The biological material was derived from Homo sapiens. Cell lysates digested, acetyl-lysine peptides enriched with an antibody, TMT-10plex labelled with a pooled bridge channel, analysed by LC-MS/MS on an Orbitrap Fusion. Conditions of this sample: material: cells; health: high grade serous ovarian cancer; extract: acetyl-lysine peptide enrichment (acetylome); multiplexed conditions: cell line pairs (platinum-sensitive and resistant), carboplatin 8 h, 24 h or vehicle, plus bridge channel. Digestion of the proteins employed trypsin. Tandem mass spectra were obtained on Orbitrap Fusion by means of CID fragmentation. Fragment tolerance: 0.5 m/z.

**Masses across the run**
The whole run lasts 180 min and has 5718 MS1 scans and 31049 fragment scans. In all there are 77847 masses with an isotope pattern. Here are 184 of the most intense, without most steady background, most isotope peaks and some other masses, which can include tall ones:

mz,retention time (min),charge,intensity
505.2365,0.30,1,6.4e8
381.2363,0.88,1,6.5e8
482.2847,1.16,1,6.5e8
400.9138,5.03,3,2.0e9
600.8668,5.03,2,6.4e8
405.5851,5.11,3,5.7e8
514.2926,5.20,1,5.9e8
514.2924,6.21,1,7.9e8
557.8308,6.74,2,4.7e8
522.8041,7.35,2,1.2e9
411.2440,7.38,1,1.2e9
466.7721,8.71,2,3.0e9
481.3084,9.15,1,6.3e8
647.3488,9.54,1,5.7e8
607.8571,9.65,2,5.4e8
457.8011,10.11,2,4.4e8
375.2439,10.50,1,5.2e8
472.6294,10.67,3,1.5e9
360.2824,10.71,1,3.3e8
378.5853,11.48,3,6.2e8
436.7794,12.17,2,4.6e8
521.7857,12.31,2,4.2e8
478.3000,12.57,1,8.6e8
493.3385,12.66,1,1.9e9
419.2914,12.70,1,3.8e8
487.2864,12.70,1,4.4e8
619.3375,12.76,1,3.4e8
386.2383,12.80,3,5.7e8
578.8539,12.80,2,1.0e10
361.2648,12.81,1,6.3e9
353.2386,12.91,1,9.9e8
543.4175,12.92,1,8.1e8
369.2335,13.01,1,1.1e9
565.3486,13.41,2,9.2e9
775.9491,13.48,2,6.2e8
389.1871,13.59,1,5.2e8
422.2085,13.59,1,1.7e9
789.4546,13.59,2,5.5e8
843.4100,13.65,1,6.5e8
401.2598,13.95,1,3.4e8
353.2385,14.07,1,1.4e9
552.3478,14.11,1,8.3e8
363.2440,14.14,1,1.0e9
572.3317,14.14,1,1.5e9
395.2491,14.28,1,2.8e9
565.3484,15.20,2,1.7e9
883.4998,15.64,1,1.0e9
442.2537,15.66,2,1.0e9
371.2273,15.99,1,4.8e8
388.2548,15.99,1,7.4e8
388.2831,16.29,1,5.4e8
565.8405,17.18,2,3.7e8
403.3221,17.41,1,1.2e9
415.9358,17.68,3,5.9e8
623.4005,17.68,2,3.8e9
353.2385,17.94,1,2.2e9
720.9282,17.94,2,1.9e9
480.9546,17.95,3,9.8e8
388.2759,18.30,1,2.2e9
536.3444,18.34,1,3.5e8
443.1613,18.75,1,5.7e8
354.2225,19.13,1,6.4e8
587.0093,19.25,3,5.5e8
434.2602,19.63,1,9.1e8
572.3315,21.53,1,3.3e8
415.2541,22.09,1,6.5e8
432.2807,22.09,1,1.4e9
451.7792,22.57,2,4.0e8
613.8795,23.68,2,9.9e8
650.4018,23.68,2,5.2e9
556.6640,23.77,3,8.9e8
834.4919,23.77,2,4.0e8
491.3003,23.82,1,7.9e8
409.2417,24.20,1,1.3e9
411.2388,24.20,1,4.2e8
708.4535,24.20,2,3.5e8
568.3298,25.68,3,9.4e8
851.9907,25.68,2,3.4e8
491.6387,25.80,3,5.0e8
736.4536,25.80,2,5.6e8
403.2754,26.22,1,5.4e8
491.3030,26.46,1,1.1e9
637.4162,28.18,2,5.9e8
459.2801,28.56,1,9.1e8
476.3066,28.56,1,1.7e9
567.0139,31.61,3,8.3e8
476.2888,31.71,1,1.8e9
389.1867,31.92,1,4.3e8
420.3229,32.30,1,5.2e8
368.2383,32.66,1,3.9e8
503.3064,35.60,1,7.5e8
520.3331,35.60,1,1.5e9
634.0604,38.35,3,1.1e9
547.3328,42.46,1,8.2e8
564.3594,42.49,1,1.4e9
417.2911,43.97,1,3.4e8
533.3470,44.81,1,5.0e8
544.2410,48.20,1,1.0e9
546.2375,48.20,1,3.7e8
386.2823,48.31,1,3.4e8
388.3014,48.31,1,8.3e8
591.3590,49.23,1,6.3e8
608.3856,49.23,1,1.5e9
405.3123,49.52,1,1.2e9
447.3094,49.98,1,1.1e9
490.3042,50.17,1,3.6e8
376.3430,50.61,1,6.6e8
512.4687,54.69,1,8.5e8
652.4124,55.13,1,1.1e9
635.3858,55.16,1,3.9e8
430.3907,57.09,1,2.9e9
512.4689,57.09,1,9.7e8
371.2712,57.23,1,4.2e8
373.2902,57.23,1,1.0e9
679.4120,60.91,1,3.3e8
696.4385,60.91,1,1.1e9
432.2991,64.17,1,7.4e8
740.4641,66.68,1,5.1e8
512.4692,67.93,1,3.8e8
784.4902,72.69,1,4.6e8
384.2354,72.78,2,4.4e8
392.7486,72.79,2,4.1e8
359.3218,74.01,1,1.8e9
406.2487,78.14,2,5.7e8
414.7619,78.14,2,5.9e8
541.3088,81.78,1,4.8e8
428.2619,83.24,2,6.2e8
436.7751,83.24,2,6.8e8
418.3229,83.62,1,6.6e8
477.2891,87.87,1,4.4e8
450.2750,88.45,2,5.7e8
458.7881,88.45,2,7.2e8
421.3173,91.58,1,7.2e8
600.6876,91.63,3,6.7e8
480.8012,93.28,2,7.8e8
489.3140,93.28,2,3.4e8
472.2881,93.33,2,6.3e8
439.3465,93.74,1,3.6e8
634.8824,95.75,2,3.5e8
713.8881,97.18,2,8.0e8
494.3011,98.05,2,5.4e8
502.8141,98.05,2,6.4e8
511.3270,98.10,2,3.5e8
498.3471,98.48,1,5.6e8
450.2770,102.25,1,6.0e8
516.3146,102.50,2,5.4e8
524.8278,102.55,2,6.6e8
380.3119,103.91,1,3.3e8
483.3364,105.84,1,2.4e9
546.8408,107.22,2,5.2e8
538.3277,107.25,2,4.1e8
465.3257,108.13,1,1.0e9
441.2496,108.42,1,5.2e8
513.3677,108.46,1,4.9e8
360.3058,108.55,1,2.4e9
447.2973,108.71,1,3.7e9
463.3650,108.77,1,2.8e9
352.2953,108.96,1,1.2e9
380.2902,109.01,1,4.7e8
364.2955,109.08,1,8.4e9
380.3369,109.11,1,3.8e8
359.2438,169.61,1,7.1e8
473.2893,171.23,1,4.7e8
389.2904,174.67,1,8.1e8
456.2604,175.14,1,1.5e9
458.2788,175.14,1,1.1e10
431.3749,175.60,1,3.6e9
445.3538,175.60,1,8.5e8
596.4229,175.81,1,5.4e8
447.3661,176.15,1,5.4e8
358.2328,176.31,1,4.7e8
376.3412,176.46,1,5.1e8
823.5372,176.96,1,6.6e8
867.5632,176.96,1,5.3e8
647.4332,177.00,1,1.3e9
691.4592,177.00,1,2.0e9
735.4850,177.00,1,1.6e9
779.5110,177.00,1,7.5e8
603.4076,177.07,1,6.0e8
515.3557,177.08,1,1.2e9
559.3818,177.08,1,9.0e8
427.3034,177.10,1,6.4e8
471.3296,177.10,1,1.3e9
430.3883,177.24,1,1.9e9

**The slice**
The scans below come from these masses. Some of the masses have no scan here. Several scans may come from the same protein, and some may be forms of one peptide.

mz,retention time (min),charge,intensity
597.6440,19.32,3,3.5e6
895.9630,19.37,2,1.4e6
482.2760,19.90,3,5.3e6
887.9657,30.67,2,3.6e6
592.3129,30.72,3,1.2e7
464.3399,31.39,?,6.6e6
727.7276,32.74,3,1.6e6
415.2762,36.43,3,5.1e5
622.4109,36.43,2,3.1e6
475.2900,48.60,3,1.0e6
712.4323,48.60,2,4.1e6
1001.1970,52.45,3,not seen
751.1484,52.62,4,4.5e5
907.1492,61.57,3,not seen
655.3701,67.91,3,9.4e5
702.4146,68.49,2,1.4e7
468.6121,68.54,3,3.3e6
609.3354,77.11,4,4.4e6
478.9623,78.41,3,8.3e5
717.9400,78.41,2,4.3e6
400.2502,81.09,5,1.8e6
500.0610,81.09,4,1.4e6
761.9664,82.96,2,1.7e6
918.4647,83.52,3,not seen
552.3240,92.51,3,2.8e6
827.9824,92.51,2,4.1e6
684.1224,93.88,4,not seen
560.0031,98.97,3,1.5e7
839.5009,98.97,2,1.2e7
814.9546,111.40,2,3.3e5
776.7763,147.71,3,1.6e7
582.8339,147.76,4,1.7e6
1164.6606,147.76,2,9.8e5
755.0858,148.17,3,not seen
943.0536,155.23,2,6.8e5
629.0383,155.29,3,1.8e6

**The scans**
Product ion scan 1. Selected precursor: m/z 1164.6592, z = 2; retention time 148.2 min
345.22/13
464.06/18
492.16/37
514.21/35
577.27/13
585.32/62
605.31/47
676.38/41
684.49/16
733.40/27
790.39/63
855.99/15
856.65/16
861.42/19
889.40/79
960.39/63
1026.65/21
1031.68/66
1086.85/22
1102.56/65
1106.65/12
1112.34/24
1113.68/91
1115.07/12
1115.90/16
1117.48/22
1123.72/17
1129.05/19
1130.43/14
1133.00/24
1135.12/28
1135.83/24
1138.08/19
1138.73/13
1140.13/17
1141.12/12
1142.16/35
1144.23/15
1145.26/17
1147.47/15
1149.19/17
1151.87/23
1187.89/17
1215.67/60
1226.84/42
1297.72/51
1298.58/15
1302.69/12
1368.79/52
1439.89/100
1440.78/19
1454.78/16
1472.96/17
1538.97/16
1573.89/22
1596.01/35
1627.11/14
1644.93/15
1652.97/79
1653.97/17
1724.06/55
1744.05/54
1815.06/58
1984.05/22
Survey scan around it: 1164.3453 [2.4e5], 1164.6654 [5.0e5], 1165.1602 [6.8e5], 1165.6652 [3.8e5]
Sequences that fit: {"(+229.16)-DFLAGGVAAAISK(+42.01)TAVAPIER": "99%"}
Source protein: ADP/ATP translocase 2 (SLC25A5, P05141)
Assigned peaks: b1 345.22 | b2 492.16 | y4 514.21 | a3 577.27 | y5 585.32 | b3 605.31 | b4 676.38 | y6 684.49 | b5 733.40 | b6 790.39 | y8 856.65 | a7 861.42 | b7 889.40 | b8 960.39 | y9 1026.65 | b9 1031.68 | b10 1102.56 | y10 1113.68 | b11 1215.67 | y11 1226.84 | y12 1297.72 | y12 M+1 1298.58 | b12 1302.69 | y13 1368.79 | y14 1439.89 | y14 M+1 1440.78 | b13-18 1454.78 | b13 1472.96 | y15 1538.97 | b14 1573.89 | y16 1596.01 | b15 1644.93 | y17 1652.97 | y17 M+1 1653.97 | y18 1724.06 | b16 1744.05 | b17 1815.06 | y20 1984.05

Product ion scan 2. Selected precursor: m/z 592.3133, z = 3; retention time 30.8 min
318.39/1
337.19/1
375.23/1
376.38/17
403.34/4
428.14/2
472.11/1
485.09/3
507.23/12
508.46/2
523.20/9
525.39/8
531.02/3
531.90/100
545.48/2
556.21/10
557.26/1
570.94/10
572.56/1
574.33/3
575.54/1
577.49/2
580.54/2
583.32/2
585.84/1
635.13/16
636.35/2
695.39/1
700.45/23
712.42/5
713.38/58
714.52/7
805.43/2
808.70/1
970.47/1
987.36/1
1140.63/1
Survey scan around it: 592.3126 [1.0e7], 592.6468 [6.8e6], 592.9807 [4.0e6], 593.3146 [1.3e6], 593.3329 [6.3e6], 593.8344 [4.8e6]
Sequences that fit: {"(+229.16)-EEGPAPC(+57.02)K(+42.01)QMK(+229.16)": "99%"}
Source protein: Ribosomal oxygenase 2 (RIOX2, Q8IUF8)
Assigned peaks: y1 376.38 | y4^2 403.34 | y2 507.23 | y6-17^2 or y6-18^2 523.20 | y6^2 531.90 | b8^2 570.94 | b9^2 or y3 635.13 | b10^2 700.45 | b5 713.38 | b5 M+1 714.52 | b7 970.47

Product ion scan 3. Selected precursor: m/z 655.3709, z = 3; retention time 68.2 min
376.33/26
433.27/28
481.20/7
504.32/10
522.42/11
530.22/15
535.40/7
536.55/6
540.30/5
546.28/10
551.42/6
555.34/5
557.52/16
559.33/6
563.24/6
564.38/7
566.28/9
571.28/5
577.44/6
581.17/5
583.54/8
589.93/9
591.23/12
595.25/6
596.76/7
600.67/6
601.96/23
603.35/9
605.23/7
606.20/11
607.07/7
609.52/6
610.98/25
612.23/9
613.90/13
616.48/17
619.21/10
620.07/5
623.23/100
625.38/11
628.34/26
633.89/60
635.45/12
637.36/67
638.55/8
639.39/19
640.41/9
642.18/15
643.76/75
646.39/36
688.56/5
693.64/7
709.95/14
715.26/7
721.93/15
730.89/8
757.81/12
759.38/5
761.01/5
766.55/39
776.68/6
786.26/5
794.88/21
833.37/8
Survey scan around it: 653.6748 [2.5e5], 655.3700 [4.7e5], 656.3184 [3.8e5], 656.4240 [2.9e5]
Sequences that fit: {"(+229.16)-TEVSDK(+42.01)SIATDLGK(+229.16)": "95%"}
Source protein: Protein NPAT (NPAT, Q14207)
Assigned peaks: y1 376.33 | y2 433.27 | y3 546.28 | b3 559.33 | b8^2 566.28 | b9^2 601.96 | b4-18 628.34 | b4 646.39 | b11^2 709.95 | b12^2 766.55 | b13^2 794.88 | y6 833.37

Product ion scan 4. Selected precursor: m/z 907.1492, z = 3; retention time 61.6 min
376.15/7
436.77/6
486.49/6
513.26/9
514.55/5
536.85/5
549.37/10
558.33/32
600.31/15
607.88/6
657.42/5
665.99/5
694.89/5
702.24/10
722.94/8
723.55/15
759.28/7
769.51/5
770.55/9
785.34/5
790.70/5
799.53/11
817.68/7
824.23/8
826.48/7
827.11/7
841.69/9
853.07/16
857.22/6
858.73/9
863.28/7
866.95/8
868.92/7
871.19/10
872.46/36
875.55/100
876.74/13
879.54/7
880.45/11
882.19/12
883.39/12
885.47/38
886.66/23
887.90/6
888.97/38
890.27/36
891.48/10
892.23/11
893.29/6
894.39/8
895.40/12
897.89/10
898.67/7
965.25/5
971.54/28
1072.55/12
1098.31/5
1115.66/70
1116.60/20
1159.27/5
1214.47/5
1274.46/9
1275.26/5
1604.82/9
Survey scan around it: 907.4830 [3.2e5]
Sequences that fit: {"(+229.16)-GQESAGIVTSDGSSVPTFK(+42.01)SHK(+229.16)": "99%"}
Source protein: Amidophosphoribosyltransferase (PPAT, Q06203)
Assigned peaks: y1 376.15 | y2 513.26 | y7^2 558.33 | y3 600.31 | y8^2 607.88 | b12-18^2 657.42 | y10^2 694.89 | b5 702.24 | y11^2 723.55 | b6 759.28 | y4 770.55 | b7 872.46 | b8 971.54 | b9 1072.55 | y7 1115.66 | y7 M+1 1116.60 | b15 1604.82

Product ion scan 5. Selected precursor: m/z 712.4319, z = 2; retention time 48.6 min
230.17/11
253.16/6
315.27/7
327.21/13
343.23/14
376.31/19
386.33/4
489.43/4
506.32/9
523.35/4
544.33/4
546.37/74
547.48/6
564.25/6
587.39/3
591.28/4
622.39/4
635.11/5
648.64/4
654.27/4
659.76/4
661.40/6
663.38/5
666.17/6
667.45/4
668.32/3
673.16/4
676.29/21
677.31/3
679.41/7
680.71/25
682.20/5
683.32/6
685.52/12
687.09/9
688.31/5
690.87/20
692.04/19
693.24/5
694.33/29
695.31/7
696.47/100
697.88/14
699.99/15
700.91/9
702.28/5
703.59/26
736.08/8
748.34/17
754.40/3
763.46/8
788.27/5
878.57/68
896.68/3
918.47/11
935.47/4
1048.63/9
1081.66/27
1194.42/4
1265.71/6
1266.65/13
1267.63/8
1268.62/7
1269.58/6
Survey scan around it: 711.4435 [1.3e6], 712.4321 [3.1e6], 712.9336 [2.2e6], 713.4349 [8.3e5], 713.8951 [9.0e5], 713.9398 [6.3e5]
Sequences that fit: {"(+229.16)-IYK(+42.01)SDGIK(+229.16)": "99%"}
Source protein: ADP/ATP translocase 2 (SLC25A5, P05141)
Assigned peaks: a1 315.27 | b1 343.23 | y1 376.31 | y2 489.43 | b2 506.32 | y3 546.37 | y3 M+1 547.48 | y4 661.40 | b3 676.29 | b3 M+1 677.31 | p-18^2 703.59 | y5 748.34 | b4 763.46 | b5 878.57 | y6 or b6-17 918.47 | b6 935.47 | b7 1048.63 | y7 1081.66

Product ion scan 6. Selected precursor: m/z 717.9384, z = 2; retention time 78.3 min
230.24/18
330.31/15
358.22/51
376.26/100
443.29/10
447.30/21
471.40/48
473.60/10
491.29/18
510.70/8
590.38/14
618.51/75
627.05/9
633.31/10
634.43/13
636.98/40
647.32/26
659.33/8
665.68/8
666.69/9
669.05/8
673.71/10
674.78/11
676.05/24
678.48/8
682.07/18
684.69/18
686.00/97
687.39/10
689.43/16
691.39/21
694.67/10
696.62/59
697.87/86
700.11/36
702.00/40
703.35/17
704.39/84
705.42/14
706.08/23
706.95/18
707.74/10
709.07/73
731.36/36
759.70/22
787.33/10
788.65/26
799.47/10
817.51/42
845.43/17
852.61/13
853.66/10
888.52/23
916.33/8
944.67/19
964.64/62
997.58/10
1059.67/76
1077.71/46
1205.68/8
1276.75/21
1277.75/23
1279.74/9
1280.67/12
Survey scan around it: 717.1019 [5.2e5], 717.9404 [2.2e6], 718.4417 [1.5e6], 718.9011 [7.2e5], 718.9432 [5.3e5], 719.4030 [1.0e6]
Sequences that fit: {"(+229.16)-QIFLGGVDK(+229.16)": "99%"}
Source protein: ADP/ATP translocase 2 (SLC25A5, P05141) (or a close relative)
Assigned peaks: a1 330.31 | b1 358.22 | y1 376.26 | a2 443.29 | b2 471.40 | y2 491.29 | y3 or a3 590.38 | b3 618.51 | y4 647.32 | y5-17 687.39 | y5 704.39 | y5 M+1 705.42 | p-18^2 709.07 | b4 731.36 | b5 788.65 | y6 817.51 | b6 845.43 | b7 944.67 | y7 964.64 | b8 1059.67 | y8 1077.71

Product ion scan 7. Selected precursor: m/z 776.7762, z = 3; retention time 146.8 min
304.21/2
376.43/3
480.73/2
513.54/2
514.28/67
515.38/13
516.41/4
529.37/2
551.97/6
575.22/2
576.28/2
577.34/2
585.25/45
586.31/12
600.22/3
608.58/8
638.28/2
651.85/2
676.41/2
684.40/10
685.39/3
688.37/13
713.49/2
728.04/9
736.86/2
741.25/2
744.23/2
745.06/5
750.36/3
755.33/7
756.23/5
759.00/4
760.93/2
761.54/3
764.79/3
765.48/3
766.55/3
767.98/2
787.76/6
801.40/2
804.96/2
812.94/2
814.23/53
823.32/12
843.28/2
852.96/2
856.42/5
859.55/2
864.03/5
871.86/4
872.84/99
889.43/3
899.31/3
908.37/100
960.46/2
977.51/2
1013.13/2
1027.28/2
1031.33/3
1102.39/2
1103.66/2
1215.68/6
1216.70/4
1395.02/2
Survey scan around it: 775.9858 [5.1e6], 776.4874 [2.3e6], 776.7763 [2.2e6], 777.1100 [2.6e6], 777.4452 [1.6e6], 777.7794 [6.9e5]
The same neutral mass as scan 1, at another charge. The peaks in common include scan 1's b7, b8, b11, y4, y5, y6 and y8.
Sequences that fit: {"(+229.16)-DFLAGGVAAAISK(+42.01)TAVAPIER": "99%"}
Source protein: ADP/ATP translocase 2 (SLC25A5, P05141)
Assigned peaks: y4 514.28 | y4 M+1 515.38 | y5 585.25 | y5 M+1 586.31 | b11^2 608.58 | b12^2 651.85 | y6 684.40 | y6 M+1 685.39 | b13-18^2 728.04 | y7 755.33 | b15^2 823.32 | y8 856.42 | b16^2 872.84 | b7 889.43 | b17^2 908.37 | b8 960.46 | b19^2 1013.13 | b11 1215.68 | b11 M+1 1216.70

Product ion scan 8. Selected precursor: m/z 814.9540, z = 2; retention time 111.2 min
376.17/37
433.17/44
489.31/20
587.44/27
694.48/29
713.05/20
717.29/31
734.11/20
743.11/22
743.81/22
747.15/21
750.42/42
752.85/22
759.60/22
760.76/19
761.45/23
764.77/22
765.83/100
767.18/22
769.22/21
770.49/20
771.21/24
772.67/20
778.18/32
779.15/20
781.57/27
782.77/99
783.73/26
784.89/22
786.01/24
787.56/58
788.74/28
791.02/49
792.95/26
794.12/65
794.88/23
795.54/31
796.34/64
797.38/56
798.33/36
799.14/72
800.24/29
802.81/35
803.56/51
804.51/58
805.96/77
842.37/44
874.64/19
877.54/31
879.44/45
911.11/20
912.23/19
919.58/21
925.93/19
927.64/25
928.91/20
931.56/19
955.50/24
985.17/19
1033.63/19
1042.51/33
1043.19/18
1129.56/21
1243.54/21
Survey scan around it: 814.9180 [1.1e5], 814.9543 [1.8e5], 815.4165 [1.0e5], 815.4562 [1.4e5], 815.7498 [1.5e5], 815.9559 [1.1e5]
Sequences that fit: {"(+229.16)-GVNSYPSLFIFR": "90%"}
Source protein: DnaJ homolog subfamily C member 10 (DNAJC10, Q8IXB1)
Assigned peaks: b4 587.44 | b5 750.42 | p-18^2 805.96 | y7 879.44 | y8 1042.51 | y9 1129.56 | y10 1243.54

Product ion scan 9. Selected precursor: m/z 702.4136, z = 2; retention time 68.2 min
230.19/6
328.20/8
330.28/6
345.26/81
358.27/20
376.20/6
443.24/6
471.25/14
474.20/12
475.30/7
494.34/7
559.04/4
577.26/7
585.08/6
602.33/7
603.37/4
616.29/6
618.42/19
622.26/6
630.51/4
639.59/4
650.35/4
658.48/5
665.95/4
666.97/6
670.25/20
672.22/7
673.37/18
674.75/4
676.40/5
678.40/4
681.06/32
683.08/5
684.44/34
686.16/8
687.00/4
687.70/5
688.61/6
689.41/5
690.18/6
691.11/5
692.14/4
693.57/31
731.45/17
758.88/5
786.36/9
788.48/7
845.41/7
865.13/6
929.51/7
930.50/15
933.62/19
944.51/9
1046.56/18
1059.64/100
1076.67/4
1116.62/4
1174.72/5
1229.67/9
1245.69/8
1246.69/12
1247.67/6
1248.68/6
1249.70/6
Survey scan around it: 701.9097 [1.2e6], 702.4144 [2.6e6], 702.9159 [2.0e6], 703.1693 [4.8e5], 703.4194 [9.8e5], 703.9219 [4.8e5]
Against scan 6, this peptide measures about 31.05 Da lighter. Shared peaks include scan 6's b1, b2, b3, b4, b5, b6, b7 and b8. Shifted by that mass: scan 6's y1 to 345.26 (y2 here), y4 to 616.29 (y5 here), y5 to 673.37 (y6 here), y6 to 786.36 (y7 here), y7 to 933.62 (y8 here).
Sequences that fit: {"(+229.16)-QIFLGGVDK(+42.01)R": "99%"}
Source protein: ADP/ATP translocase 2 (SLC25A5, P05141)
Assigned peaks: y2-17 or y6-18^2 328.20 | a1 330.28 | y2 345.26 | b1 358.27 | b2 471.25 | y5 616.29 | b3 618.42 | y6 673.37 | p-18^2 693.57 | b4 731.45 | y7 786.36 | b5 788.48 | b6 845.41 | y8 933.62 | b7 944.51 | y9 1046.56 | b8 1059.64 | b9 1229.67

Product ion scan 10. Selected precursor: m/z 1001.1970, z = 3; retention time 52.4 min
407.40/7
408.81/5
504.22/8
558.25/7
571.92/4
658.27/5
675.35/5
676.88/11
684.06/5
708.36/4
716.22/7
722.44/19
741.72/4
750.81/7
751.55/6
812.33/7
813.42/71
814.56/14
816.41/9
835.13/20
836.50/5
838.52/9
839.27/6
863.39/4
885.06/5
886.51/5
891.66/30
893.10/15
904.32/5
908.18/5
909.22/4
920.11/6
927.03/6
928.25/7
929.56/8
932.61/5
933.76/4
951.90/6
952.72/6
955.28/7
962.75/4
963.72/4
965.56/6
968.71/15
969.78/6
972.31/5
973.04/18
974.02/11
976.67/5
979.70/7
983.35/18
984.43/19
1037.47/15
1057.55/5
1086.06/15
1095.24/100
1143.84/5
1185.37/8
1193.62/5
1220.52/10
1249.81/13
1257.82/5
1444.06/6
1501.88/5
Sequences that fit: {"(+229.16)-K(+229.16)NDK(+42.01)EAAGEGPALYEDPPDQK(+229.16)": "99%"}
Source protein: DNA repair nuclease/redox regulator APEX1 (APEX1, P27695)
Assigned peaks: b3^2 408.81 | y2 504.22 | b5^2 558.25 | b9^2 722.44 | b10^2 750.81 | y11^2 751.55 | y5 813.42 | y5 M+1 814.56 | b3 816.41 | b12^2 835.13 | b13^2 891.66 | b14^2 973.04 | b15^2 1037.47 | y7 1057.55 | b16-18^2 1086.06 | b16^2 1095.24 | y8 1220.52 | b19^2 1249.81

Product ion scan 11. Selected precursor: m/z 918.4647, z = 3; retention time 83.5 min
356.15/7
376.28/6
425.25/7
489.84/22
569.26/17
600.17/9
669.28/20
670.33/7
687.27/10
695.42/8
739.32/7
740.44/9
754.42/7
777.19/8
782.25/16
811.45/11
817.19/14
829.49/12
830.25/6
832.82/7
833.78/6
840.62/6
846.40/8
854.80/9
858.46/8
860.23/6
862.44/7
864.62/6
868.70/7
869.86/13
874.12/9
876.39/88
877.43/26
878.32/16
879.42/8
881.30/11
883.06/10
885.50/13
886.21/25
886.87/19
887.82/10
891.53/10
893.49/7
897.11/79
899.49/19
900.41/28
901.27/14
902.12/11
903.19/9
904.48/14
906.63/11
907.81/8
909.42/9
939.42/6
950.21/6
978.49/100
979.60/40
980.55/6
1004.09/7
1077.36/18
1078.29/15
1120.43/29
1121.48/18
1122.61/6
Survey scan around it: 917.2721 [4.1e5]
Sequences that fit: {"(+229.16)-SEETTVPFPEESIVPAAK(+42.01)PC(+57.02)HR picked at isotope +1": "75%"}
Source protein: Protein NPAT (NPAT, Q14207), if the peptide is right
Assigned peaks: y8^2 489.84 | y4 569.26 | y5 739.32 | b5 777.19 | y14^2 817.19 | b13-18^2 829.49 | b6-18 858.46 | b6 876.39 | b6 M+1 877.43 | y7 881.30 | y16^2 939.42 | y8 978.49 | y8 M+1 979.60 | b8 1120.43 | b8 M+1 1121.48

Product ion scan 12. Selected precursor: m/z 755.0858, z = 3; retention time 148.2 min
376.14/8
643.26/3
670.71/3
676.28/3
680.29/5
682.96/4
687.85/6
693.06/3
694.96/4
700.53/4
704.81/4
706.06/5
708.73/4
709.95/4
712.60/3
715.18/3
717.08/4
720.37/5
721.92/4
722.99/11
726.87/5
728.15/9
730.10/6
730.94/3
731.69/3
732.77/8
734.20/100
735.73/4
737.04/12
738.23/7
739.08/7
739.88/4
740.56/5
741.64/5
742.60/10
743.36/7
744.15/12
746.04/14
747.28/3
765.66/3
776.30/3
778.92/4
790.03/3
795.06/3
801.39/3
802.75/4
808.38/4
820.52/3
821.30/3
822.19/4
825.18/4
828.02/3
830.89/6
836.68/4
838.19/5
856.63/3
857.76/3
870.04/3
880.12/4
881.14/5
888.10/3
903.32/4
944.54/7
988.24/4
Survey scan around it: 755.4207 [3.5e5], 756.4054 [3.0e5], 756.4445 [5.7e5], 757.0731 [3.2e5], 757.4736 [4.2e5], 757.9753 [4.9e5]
Sequences that fit: no peptide assigned

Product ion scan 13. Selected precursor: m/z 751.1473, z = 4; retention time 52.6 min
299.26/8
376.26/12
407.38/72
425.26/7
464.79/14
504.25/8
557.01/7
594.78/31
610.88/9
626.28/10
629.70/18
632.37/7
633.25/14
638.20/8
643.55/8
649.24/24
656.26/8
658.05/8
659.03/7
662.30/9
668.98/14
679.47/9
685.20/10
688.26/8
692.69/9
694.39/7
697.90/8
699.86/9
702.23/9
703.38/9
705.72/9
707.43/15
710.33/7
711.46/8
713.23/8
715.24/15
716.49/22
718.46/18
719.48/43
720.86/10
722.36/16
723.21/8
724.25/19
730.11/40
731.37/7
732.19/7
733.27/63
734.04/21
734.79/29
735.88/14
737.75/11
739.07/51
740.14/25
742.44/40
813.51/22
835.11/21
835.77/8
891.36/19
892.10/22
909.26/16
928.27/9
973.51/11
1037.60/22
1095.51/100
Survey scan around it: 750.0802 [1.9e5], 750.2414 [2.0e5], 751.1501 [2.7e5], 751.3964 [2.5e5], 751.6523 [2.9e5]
The same neutral mass as scan 10, at another charge and at about the same time. The peaks in common include that scan's b9^2, b12^2, b13^2, b14^2, b15^2, b16^2, y2 and y5.
Sequences that fit: {"(+229.16)-K(+229.16)NDK(+42.01)EAAGEGPALYEDPPDQK(+229.16)": "99%"}
Source protein: DNA repair nuclease/redox regulator APEX1 (APEX1, P27695)
Assigned peaks: y1 376.26 | y5^2 407.38 | y6^2 464.79 | y2 504.25 | b13^3 594.78 | y8^2 610.88 | b7^2 629.70 | b8^2 658.05 | y4 716.49 | b9^2 722.36 | y5 813.51 | b12^2 835.11 | b13^2 891.36 | b14^2 973.51 | b15^2 1037.60 | b16^2 1095.51

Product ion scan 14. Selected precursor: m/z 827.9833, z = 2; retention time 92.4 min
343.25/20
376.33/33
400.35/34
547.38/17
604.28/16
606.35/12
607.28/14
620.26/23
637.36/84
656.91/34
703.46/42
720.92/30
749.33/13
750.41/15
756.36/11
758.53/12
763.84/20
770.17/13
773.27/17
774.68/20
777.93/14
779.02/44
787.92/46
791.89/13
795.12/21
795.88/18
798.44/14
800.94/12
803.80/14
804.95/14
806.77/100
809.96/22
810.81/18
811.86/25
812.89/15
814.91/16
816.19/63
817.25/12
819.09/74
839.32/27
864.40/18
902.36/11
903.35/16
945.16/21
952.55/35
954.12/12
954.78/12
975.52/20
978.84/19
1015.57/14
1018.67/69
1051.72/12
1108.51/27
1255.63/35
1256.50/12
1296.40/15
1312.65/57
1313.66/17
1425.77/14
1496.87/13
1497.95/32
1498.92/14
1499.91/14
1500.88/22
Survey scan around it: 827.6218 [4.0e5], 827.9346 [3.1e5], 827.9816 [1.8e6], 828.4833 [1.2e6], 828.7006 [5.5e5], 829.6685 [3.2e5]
Sequences that fit: {"(+229.16)-K(+42.01)FGVLSDNFK(+229.16)": "99%"}
Source protein: Amidophosphoribosyltransferase (PPAT, Q06203)
Assigned peaks: y1 376.33 | b1 400.35 | b2 547.38 | b3 604.28 | y3-17 620.26 | y3 637.36 | b4 703.46 | b5-18 798.44 | p-18^2 819.09 | y5 839.32 | y6 952.55 | b7 1018.67 | y7 1051.72 | y8 1108.51 | y9 1255.63 | y9 M+1 1256.50

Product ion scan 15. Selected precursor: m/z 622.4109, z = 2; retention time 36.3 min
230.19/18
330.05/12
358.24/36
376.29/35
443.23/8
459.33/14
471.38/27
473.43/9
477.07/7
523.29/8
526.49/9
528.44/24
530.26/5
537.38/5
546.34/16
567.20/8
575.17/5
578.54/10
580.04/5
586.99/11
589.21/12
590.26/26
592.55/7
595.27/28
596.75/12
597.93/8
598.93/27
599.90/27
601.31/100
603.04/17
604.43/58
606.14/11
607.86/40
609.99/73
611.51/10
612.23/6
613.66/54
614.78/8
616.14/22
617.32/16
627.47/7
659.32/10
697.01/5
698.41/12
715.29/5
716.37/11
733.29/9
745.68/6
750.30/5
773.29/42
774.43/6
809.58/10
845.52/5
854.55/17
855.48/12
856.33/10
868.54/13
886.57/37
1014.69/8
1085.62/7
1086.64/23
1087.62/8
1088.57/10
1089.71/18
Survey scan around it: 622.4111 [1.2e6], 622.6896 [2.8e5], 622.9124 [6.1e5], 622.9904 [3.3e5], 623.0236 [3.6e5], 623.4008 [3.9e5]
Sequences that fit: {"(+229.16)-QLGVAK(+42.01)K(+229.16)": "99%"}
Source protein: Amidophosphoribosyltransferase (PPAT, Q06203)
Assigned peaks: b1 358.24 | y1 376.29 | a2 443.23 | b2 471.38 | b3 or y2-18 528.44 | y2 546.34 | p-18^2 613.66 | b4 627.47 | b5 698.41 | y4 716.37 | b6 868.54 | y6 886.57

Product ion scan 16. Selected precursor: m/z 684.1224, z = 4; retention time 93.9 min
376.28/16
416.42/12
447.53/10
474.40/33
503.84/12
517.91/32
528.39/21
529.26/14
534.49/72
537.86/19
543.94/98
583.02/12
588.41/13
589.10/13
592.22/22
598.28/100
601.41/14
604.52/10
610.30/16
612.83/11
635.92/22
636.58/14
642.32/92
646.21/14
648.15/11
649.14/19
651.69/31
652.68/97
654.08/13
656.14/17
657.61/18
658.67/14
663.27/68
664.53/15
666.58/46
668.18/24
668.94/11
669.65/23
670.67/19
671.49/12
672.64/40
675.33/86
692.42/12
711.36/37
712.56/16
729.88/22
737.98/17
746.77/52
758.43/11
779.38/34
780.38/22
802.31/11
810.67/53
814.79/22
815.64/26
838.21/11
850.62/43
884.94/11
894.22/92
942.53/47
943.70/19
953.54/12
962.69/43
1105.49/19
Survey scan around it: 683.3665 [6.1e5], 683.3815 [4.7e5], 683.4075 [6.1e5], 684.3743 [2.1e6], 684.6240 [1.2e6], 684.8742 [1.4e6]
Sequences that fit: {"(+229.16)-LVGVLVHSGQASGGHYYSYIIQR": "99%"}
Source protein: Ubiquitin carboxyl-terminal hydrolase 9X (USP9X, Q93008) (or a close relative)
Assigned peaks: b7^2 474.40 | b8^2 517.91 | b15^3 543.94 | b4 598.28 | b10^2 610.30 | b17^3 652.68 | y5 692.42 | b5 711.36 | b14^2 746.77 | y6 779.38 | y6 M+1 780.38 | b6 810.67 | b15^2 814.79 | y15^2 850.62 | y16^2 894.22 | y7 942.53 | y7 M+1 943.70 | y17^2 962.69 | y8 1105.49

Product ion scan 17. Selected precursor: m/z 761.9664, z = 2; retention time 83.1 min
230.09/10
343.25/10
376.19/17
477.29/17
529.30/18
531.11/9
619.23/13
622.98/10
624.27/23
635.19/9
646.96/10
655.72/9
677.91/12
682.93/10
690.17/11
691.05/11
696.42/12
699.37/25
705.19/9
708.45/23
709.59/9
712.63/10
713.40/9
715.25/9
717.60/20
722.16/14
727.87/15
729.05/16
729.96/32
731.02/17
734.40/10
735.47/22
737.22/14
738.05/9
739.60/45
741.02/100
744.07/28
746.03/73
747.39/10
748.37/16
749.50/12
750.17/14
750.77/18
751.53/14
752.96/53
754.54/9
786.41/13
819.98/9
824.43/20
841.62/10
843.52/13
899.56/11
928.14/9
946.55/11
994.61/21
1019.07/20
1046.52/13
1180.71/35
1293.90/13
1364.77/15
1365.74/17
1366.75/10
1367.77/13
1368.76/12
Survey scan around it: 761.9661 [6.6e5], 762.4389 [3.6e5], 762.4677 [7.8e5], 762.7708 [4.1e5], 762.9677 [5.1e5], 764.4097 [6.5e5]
Sequences that fit: {"(+229.16)-IGEK(+42.01)SLFTK(+229.16)": "99%"}
Source protein: Porphobilinogen deaminase (HMBS, P08397)
Assigned peaks: b1 343.25 | y1 376.19 | y2 477.29 | b3 529.30 | y3 624.27 | b4 699.37 | p-18^2 752.96 | b5 786.41 | y5 824.43 | b6 899.56 | y6 994.61 | b7 1046.52 | y8 1180.71

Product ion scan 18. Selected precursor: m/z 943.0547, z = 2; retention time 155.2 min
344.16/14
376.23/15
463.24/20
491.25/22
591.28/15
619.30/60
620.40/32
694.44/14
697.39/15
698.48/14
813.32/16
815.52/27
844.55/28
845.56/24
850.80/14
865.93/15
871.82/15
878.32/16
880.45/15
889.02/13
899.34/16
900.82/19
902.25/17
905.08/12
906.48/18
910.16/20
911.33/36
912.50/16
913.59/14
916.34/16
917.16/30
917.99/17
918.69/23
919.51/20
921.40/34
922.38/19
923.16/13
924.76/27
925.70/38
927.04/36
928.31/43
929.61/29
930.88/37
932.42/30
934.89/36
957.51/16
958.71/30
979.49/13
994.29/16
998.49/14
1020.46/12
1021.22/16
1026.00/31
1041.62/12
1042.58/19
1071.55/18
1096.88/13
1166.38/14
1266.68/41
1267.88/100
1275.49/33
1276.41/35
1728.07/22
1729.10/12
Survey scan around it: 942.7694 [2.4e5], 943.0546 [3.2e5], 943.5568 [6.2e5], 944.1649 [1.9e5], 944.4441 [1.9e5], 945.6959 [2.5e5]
Sequences that fit: {"(+229.16)-NFQPVIIFSFSK(+229.16)": "99%"}
Source protein: Exosome RNA helicase MTR4 (MTREX, P42285)
Assigned peaks: b1 344.16 | y1 376.23 | y2 or a2 463.24 | b2 491.25 | a3 591.28 | b3 619.30 | b3 M+1 620.40 | y4 697.39 | b5 815.52 | y5 844.55 | b6 928.31 | p-17^2 934.89 | y6 957.51 | b7 1041.62 | y9 1266.68 | b9 1275.49

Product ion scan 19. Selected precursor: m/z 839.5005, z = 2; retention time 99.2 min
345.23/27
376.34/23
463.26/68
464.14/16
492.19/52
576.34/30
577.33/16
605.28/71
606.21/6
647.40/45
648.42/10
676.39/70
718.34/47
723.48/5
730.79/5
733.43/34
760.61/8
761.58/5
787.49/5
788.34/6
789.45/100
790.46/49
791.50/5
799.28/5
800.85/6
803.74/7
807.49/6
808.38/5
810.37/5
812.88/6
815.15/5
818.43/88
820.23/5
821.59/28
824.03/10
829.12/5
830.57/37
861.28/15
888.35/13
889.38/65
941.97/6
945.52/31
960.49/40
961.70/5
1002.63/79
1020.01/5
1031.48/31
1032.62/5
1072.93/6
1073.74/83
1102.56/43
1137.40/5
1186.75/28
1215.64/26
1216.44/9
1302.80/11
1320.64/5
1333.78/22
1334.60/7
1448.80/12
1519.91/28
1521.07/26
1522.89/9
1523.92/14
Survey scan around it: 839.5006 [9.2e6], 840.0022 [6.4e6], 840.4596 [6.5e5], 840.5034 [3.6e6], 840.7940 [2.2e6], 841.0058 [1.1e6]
Relative to scan 1, the neutral mass is about 650.32 Da lighter. The peaks in common include scan 1's b4, b5, b7, b8, b9, b10, b11 and b12. Moved by the same mass: scan 1's y9 to 376.34 (y1 here), y10 to 463.26 (y2 here), y11 to 576.34 (y3 here), y12 to 647.40 (y4 here), y13 to 718.34 (y5 here).
Sequences that fit: {"(+229.16)-DFLAGGVAAAISK(+229.16)": "99%"}
Source protein: ADP/ATP translocase 2 (SLC25A5, P05141)
Assigned peaks: b1 345.23 | y1 376.34 | y2 463.26 | b2 492.19 | y3 576.34 | b3 605.28 | b3 M+1 606.21 | y4 647.40 | y4 M+1 648.42 | b4 676.39 | y5 718.34 | b5 733.43 | y6 789.45 | p-18^2 830.57 | y7 888.35 | b7 889.38 | y8 945.52 | b8 960.49 | y9 1002.63 | b9 1031.48 | b9 M+1 1032.62 | y10 1073.74 | b10 1102.56 | y11 1186.75 | b11 1215.64 | b11 M+1 1216.44 | b12 1302.80 | y12 1333.78 | y12 M+1 1334.60

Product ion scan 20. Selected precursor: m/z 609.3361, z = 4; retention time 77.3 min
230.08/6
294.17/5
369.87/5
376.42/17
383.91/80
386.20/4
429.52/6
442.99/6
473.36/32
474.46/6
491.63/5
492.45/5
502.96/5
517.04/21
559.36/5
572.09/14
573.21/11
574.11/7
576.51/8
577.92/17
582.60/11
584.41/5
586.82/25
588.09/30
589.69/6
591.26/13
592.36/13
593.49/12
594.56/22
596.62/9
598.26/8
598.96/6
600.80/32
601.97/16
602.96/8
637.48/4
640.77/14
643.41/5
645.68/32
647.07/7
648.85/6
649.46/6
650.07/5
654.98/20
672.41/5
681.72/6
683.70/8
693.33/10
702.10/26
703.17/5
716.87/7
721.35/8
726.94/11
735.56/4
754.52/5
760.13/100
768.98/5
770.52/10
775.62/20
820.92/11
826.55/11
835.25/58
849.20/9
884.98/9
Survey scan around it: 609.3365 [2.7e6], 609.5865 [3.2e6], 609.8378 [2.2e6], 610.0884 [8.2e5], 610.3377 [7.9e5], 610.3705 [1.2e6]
Sequences that fit: {"(+229.16)-RPPSAFFLFC(+57.02)SEHRPK(+229.16)": "99%"}
Source protein: High mobility group protein B2 (HMGB2, P26583)
Assigned peaks: y1 376.42 | y4^2 383.91 | b1 386.20 | y2 473.36 | y2 M+1 474.46 | b7^2 517.04 | y7^2 572.09 | y8^2 645.68 | b9^2 647.07 | b4-18 649.46 | b14^3 654.98 | y9^2 702.10 | b10^2 726.94 | b11^2 770.52 | y10^2 775.62 | b12^2 835.25 | y11^2 849.20

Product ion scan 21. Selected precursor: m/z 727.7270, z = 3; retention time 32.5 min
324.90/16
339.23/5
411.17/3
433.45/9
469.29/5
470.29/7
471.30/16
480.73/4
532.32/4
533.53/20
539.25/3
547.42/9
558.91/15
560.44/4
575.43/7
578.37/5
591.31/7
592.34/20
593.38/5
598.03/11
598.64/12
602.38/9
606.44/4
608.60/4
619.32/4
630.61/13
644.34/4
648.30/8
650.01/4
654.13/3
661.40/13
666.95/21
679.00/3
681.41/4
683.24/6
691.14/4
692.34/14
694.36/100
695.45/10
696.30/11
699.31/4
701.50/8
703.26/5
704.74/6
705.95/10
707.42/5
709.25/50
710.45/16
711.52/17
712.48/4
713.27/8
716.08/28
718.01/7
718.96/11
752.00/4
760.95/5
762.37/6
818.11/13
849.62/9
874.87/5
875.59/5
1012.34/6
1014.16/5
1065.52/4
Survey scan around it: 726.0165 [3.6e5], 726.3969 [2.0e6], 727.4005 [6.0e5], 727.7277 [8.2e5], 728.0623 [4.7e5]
Sequences that fit: {"(+229.16)-RFDGK(+42.01)LQSESTNNGK(+229.16)": "99%"}
Source protein: Exosome RNA helicase MTR4 (MTREX, P42285)
Assigned peaks: b3^2 324.90 | y2 433.45 | y8^2 or b2 533.53 | y3 547.42 | b7^2 558.91 | b8^2 602.38 | y10^2 654.13 | y4 661.40 | b9^2 666.95 | b12^2 818.11 | y6 849.62 | b5 875.59

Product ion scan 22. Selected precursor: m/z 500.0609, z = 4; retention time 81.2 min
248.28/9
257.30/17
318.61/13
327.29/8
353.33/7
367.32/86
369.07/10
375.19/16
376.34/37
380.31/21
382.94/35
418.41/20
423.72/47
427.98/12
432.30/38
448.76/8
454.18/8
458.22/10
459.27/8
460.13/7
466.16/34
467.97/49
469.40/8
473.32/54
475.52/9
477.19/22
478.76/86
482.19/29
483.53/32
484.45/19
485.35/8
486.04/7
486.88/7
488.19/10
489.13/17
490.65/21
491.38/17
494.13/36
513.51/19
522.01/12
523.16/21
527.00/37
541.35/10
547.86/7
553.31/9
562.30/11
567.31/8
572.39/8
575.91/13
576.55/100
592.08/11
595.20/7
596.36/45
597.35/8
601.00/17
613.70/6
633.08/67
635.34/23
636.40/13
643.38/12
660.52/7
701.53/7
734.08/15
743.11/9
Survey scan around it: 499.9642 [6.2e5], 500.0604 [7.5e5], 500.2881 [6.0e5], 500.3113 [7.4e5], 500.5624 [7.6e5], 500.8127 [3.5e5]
Sequences that fit: {"(+229.16)-GPVLHIVVVGFHHK(+229.16)": "99%"}
Source protein: Late secretory pathway protein AVL9 homolog (AVL9, Q8NBF6)
Assigned peaks: b5^2 367.32 | y1 376.34 | b7^2 473.32 | b3 483.53 | y2 513.51 | b8^2 523.16 | y7^2 527.00 | b9^2 572.39 | y8^2 576.55 | b4 596.36 | b4 M+1 597.35 | b10^2 601.00 | y9^2 633.08 | y10^2 701.53 | b12^2 743.11

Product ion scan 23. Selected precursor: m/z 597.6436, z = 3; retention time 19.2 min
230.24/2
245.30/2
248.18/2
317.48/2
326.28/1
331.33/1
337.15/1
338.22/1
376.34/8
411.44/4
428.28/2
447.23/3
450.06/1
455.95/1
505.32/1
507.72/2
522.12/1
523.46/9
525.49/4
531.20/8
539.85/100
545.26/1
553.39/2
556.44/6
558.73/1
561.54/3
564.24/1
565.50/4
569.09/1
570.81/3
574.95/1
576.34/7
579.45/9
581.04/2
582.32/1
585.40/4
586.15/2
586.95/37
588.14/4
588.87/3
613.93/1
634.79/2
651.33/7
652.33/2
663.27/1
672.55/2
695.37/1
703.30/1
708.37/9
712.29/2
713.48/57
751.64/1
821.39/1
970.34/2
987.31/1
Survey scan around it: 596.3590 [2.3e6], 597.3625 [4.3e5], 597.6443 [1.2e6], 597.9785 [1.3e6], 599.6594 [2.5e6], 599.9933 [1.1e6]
Compared with scan 2, this peptide measures about 15.99 Da heavier. Shared peaks include scan 2's b5, b8^2 and y1. Moved by the same mass, divided by the ion's charge: scan 2's y2 to 523.46, y4^2 to 411.44, y6^2 to 539.85.
Sequences that fit: {"(+229.16)-EEGPAPC(+57.02)K(+42.01)QM(+15.99)K(+229.16)": "99%"}
Source protein: Ribosomal oxygenase 2 (RIOX2, Q8IUF8)
Assigned peaks: y1 376.34 | y4^2 411.44 | y2 523.46 | y6^2 539.85 | b8^2 570.81 | y3 651.33 | y3 M+1 652.33 | b5 713.48

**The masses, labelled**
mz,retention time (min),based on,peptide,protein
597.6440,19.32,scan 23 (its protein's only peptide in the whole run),(+229.16)-EEGPAPC(+57.02)K(+42.01)QM(+15.99)K(+229.16),RIOX2 (rests on one peptide)
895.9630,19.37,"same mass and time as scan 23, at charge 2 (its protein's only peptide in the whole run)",(+229.16)-EEGPAPC(+57.02)K(+42.01)QM(+15.99)K(+229.16),RIOX2 (rests on one peptide)
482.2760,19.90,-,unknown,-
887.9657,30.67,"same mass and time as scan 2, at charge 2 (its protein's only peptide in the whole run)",(+229.16)-EEGPAPC(+57.02)K(+42.01)QMK(+229.16),RIOX2 (rests on one peptide)
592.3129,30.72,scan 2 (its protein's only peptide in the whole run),(+229.16)-EEGPAPC(+57.02)K(+42.01)QMK(+229.16),RIOX2 (rests on one peptide)
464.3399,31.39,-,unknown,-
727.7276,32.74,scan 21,(+229.16)-RFDGK(+42.01)LQSESTNNGK(+229.16),MTREX
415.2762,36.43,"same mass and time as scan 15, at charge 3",(+229.16)-QLGVAK(+42.01)K(+229.16),PPAT
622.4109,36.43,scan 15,(+229.16)-QLGVAK(+42.01)K(+229.16),PPAT
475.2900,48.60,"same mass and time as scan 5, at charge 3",(+229.16)-IYK(+42.01)SDGIK(+229.16),SLC25A5
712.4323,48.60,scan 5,(+229.16)-IYK(+42.01)SDGIK(+229.16),SLC25A5
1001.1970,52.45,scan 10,(+229.16)-K(+229.16)NDK(+42.01)EAAGEGPALYEDPPDQK(+229.16),APEX1
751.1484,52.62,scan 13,(+229.16)-K(+229.16)NDK(+42.01)EAAGEGPALYEDPPDQK(+229.16),APEX1
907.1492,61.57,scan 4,(+229.16)-GQESAGIVTSDGSSVPTFK(+42.01)SHK(+229.16),PPAT
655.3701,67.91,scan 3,(+229.16)-TEVSDK(+42.01)SIATDLGK(+229.16),NPAT
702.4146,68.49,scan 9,(+229.16)-QIFLGGVDK(+42.01)R,SLC25A5
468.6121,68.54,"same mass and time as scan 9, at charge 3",(+229.16)-QIFLGGVDK(+42.01)R,SLC25A5
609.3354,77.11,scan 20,(+229.16)-RPPSAFFLFC(+57.02)SEHRPK(+229.16),HMGB2
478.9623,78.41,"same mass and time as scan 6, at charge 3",(+229.16)-QIFLGGVDK(+229.16),SLC25A5 (or a close relative)
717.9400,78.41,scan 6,(+229.16)-QIFLGGVDK(+229.16),SLC25A5 (or a close relative)
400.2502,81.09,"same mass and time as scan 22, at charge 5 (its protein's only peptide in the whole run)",(+229.16)-GPVLHIVVVGFHHK(+229.16),AVL9 (rests on one peptide)
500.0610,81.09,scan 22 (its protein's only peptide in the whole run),(+229.16)-GPVLHIVVVGFHHK(+229.16),AVL9 (rests on one peptide)
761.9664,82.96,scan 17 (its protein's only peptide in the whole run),(+229.16)-IGEK(+42.01)SLFTK(+229.16),HMBS (rests on one peptide)
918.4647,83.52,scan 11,(+229.16)-SEETTVPFPEESIVPAAK(+42.01)PC(+57.02)HR picked at isotope +1 (uncertain),"NPAT, if the peptide is right"
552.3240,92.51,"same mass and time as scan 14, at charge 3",(+229.16)-K(+42.01)FGVLSDNFK(+229.16),PPAT
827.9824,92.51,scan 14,(+229.16)-K(+42.01)FGVLSDNFK(+229.16),PPAT
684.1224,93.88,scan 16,(+229.16)-LVGVLVHSGQASGGHYYSYIIQR,USP9X (or a close relative)
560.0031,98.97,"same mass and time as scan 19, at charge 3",(+229.16)-DFLAGGVAAAISK(+229.16),SLC25A5
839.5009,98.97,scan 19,(+229.16)-DFLAGGVAAAISK(+229.16),SLC25A5
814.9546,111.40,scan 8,(+229.16)-GVNSYPSLFIFR,DNAJC10
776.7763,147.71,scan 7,(+229.16)-DFLAGGVAAAISK(+42.01)TAVAPIER,SLC25A5
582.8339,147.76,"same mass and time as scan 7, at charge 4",(+229.16)-DFLAGGVAAAISK(+42.01)TAVAPIER,SLC25A5
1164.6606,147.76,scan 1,(+229.16)-DFLAGGVAAAISK(+42.01)TAVAPIER,SLC25A5
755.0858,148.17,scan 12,unknown,-
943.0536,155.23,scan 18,(+229.16)-NFQPVIIFSFSK(+229.16),MTREX
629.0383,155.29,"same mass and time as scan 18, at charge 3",(+229.16)-NFQPVIIFSFSK(+229.16),MTREX

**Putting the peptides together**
- Scans 1, 5, 6, 7, 9 and 19: 5 peptides of ADP/ATP translocase 2 (SLC25A5, P05141). These scans cover residues 11-31, 97-106 and 164-171 of its 298 residues. 1 of the peptides could also come from a close relative.
- Scans 4, 14 and 15: 3 peptides of Amidophosphoribosyltransferase (PPAT, Q06203). These scans cover residues 44-65 and 366-381 of its 517 residues.
- Scans 18 and 21: 2 peptides of Exosome RNA helicase MTR4 (MTREX, P42285). These scans cover residues 47-61 and 385-396 of its 1042 residues.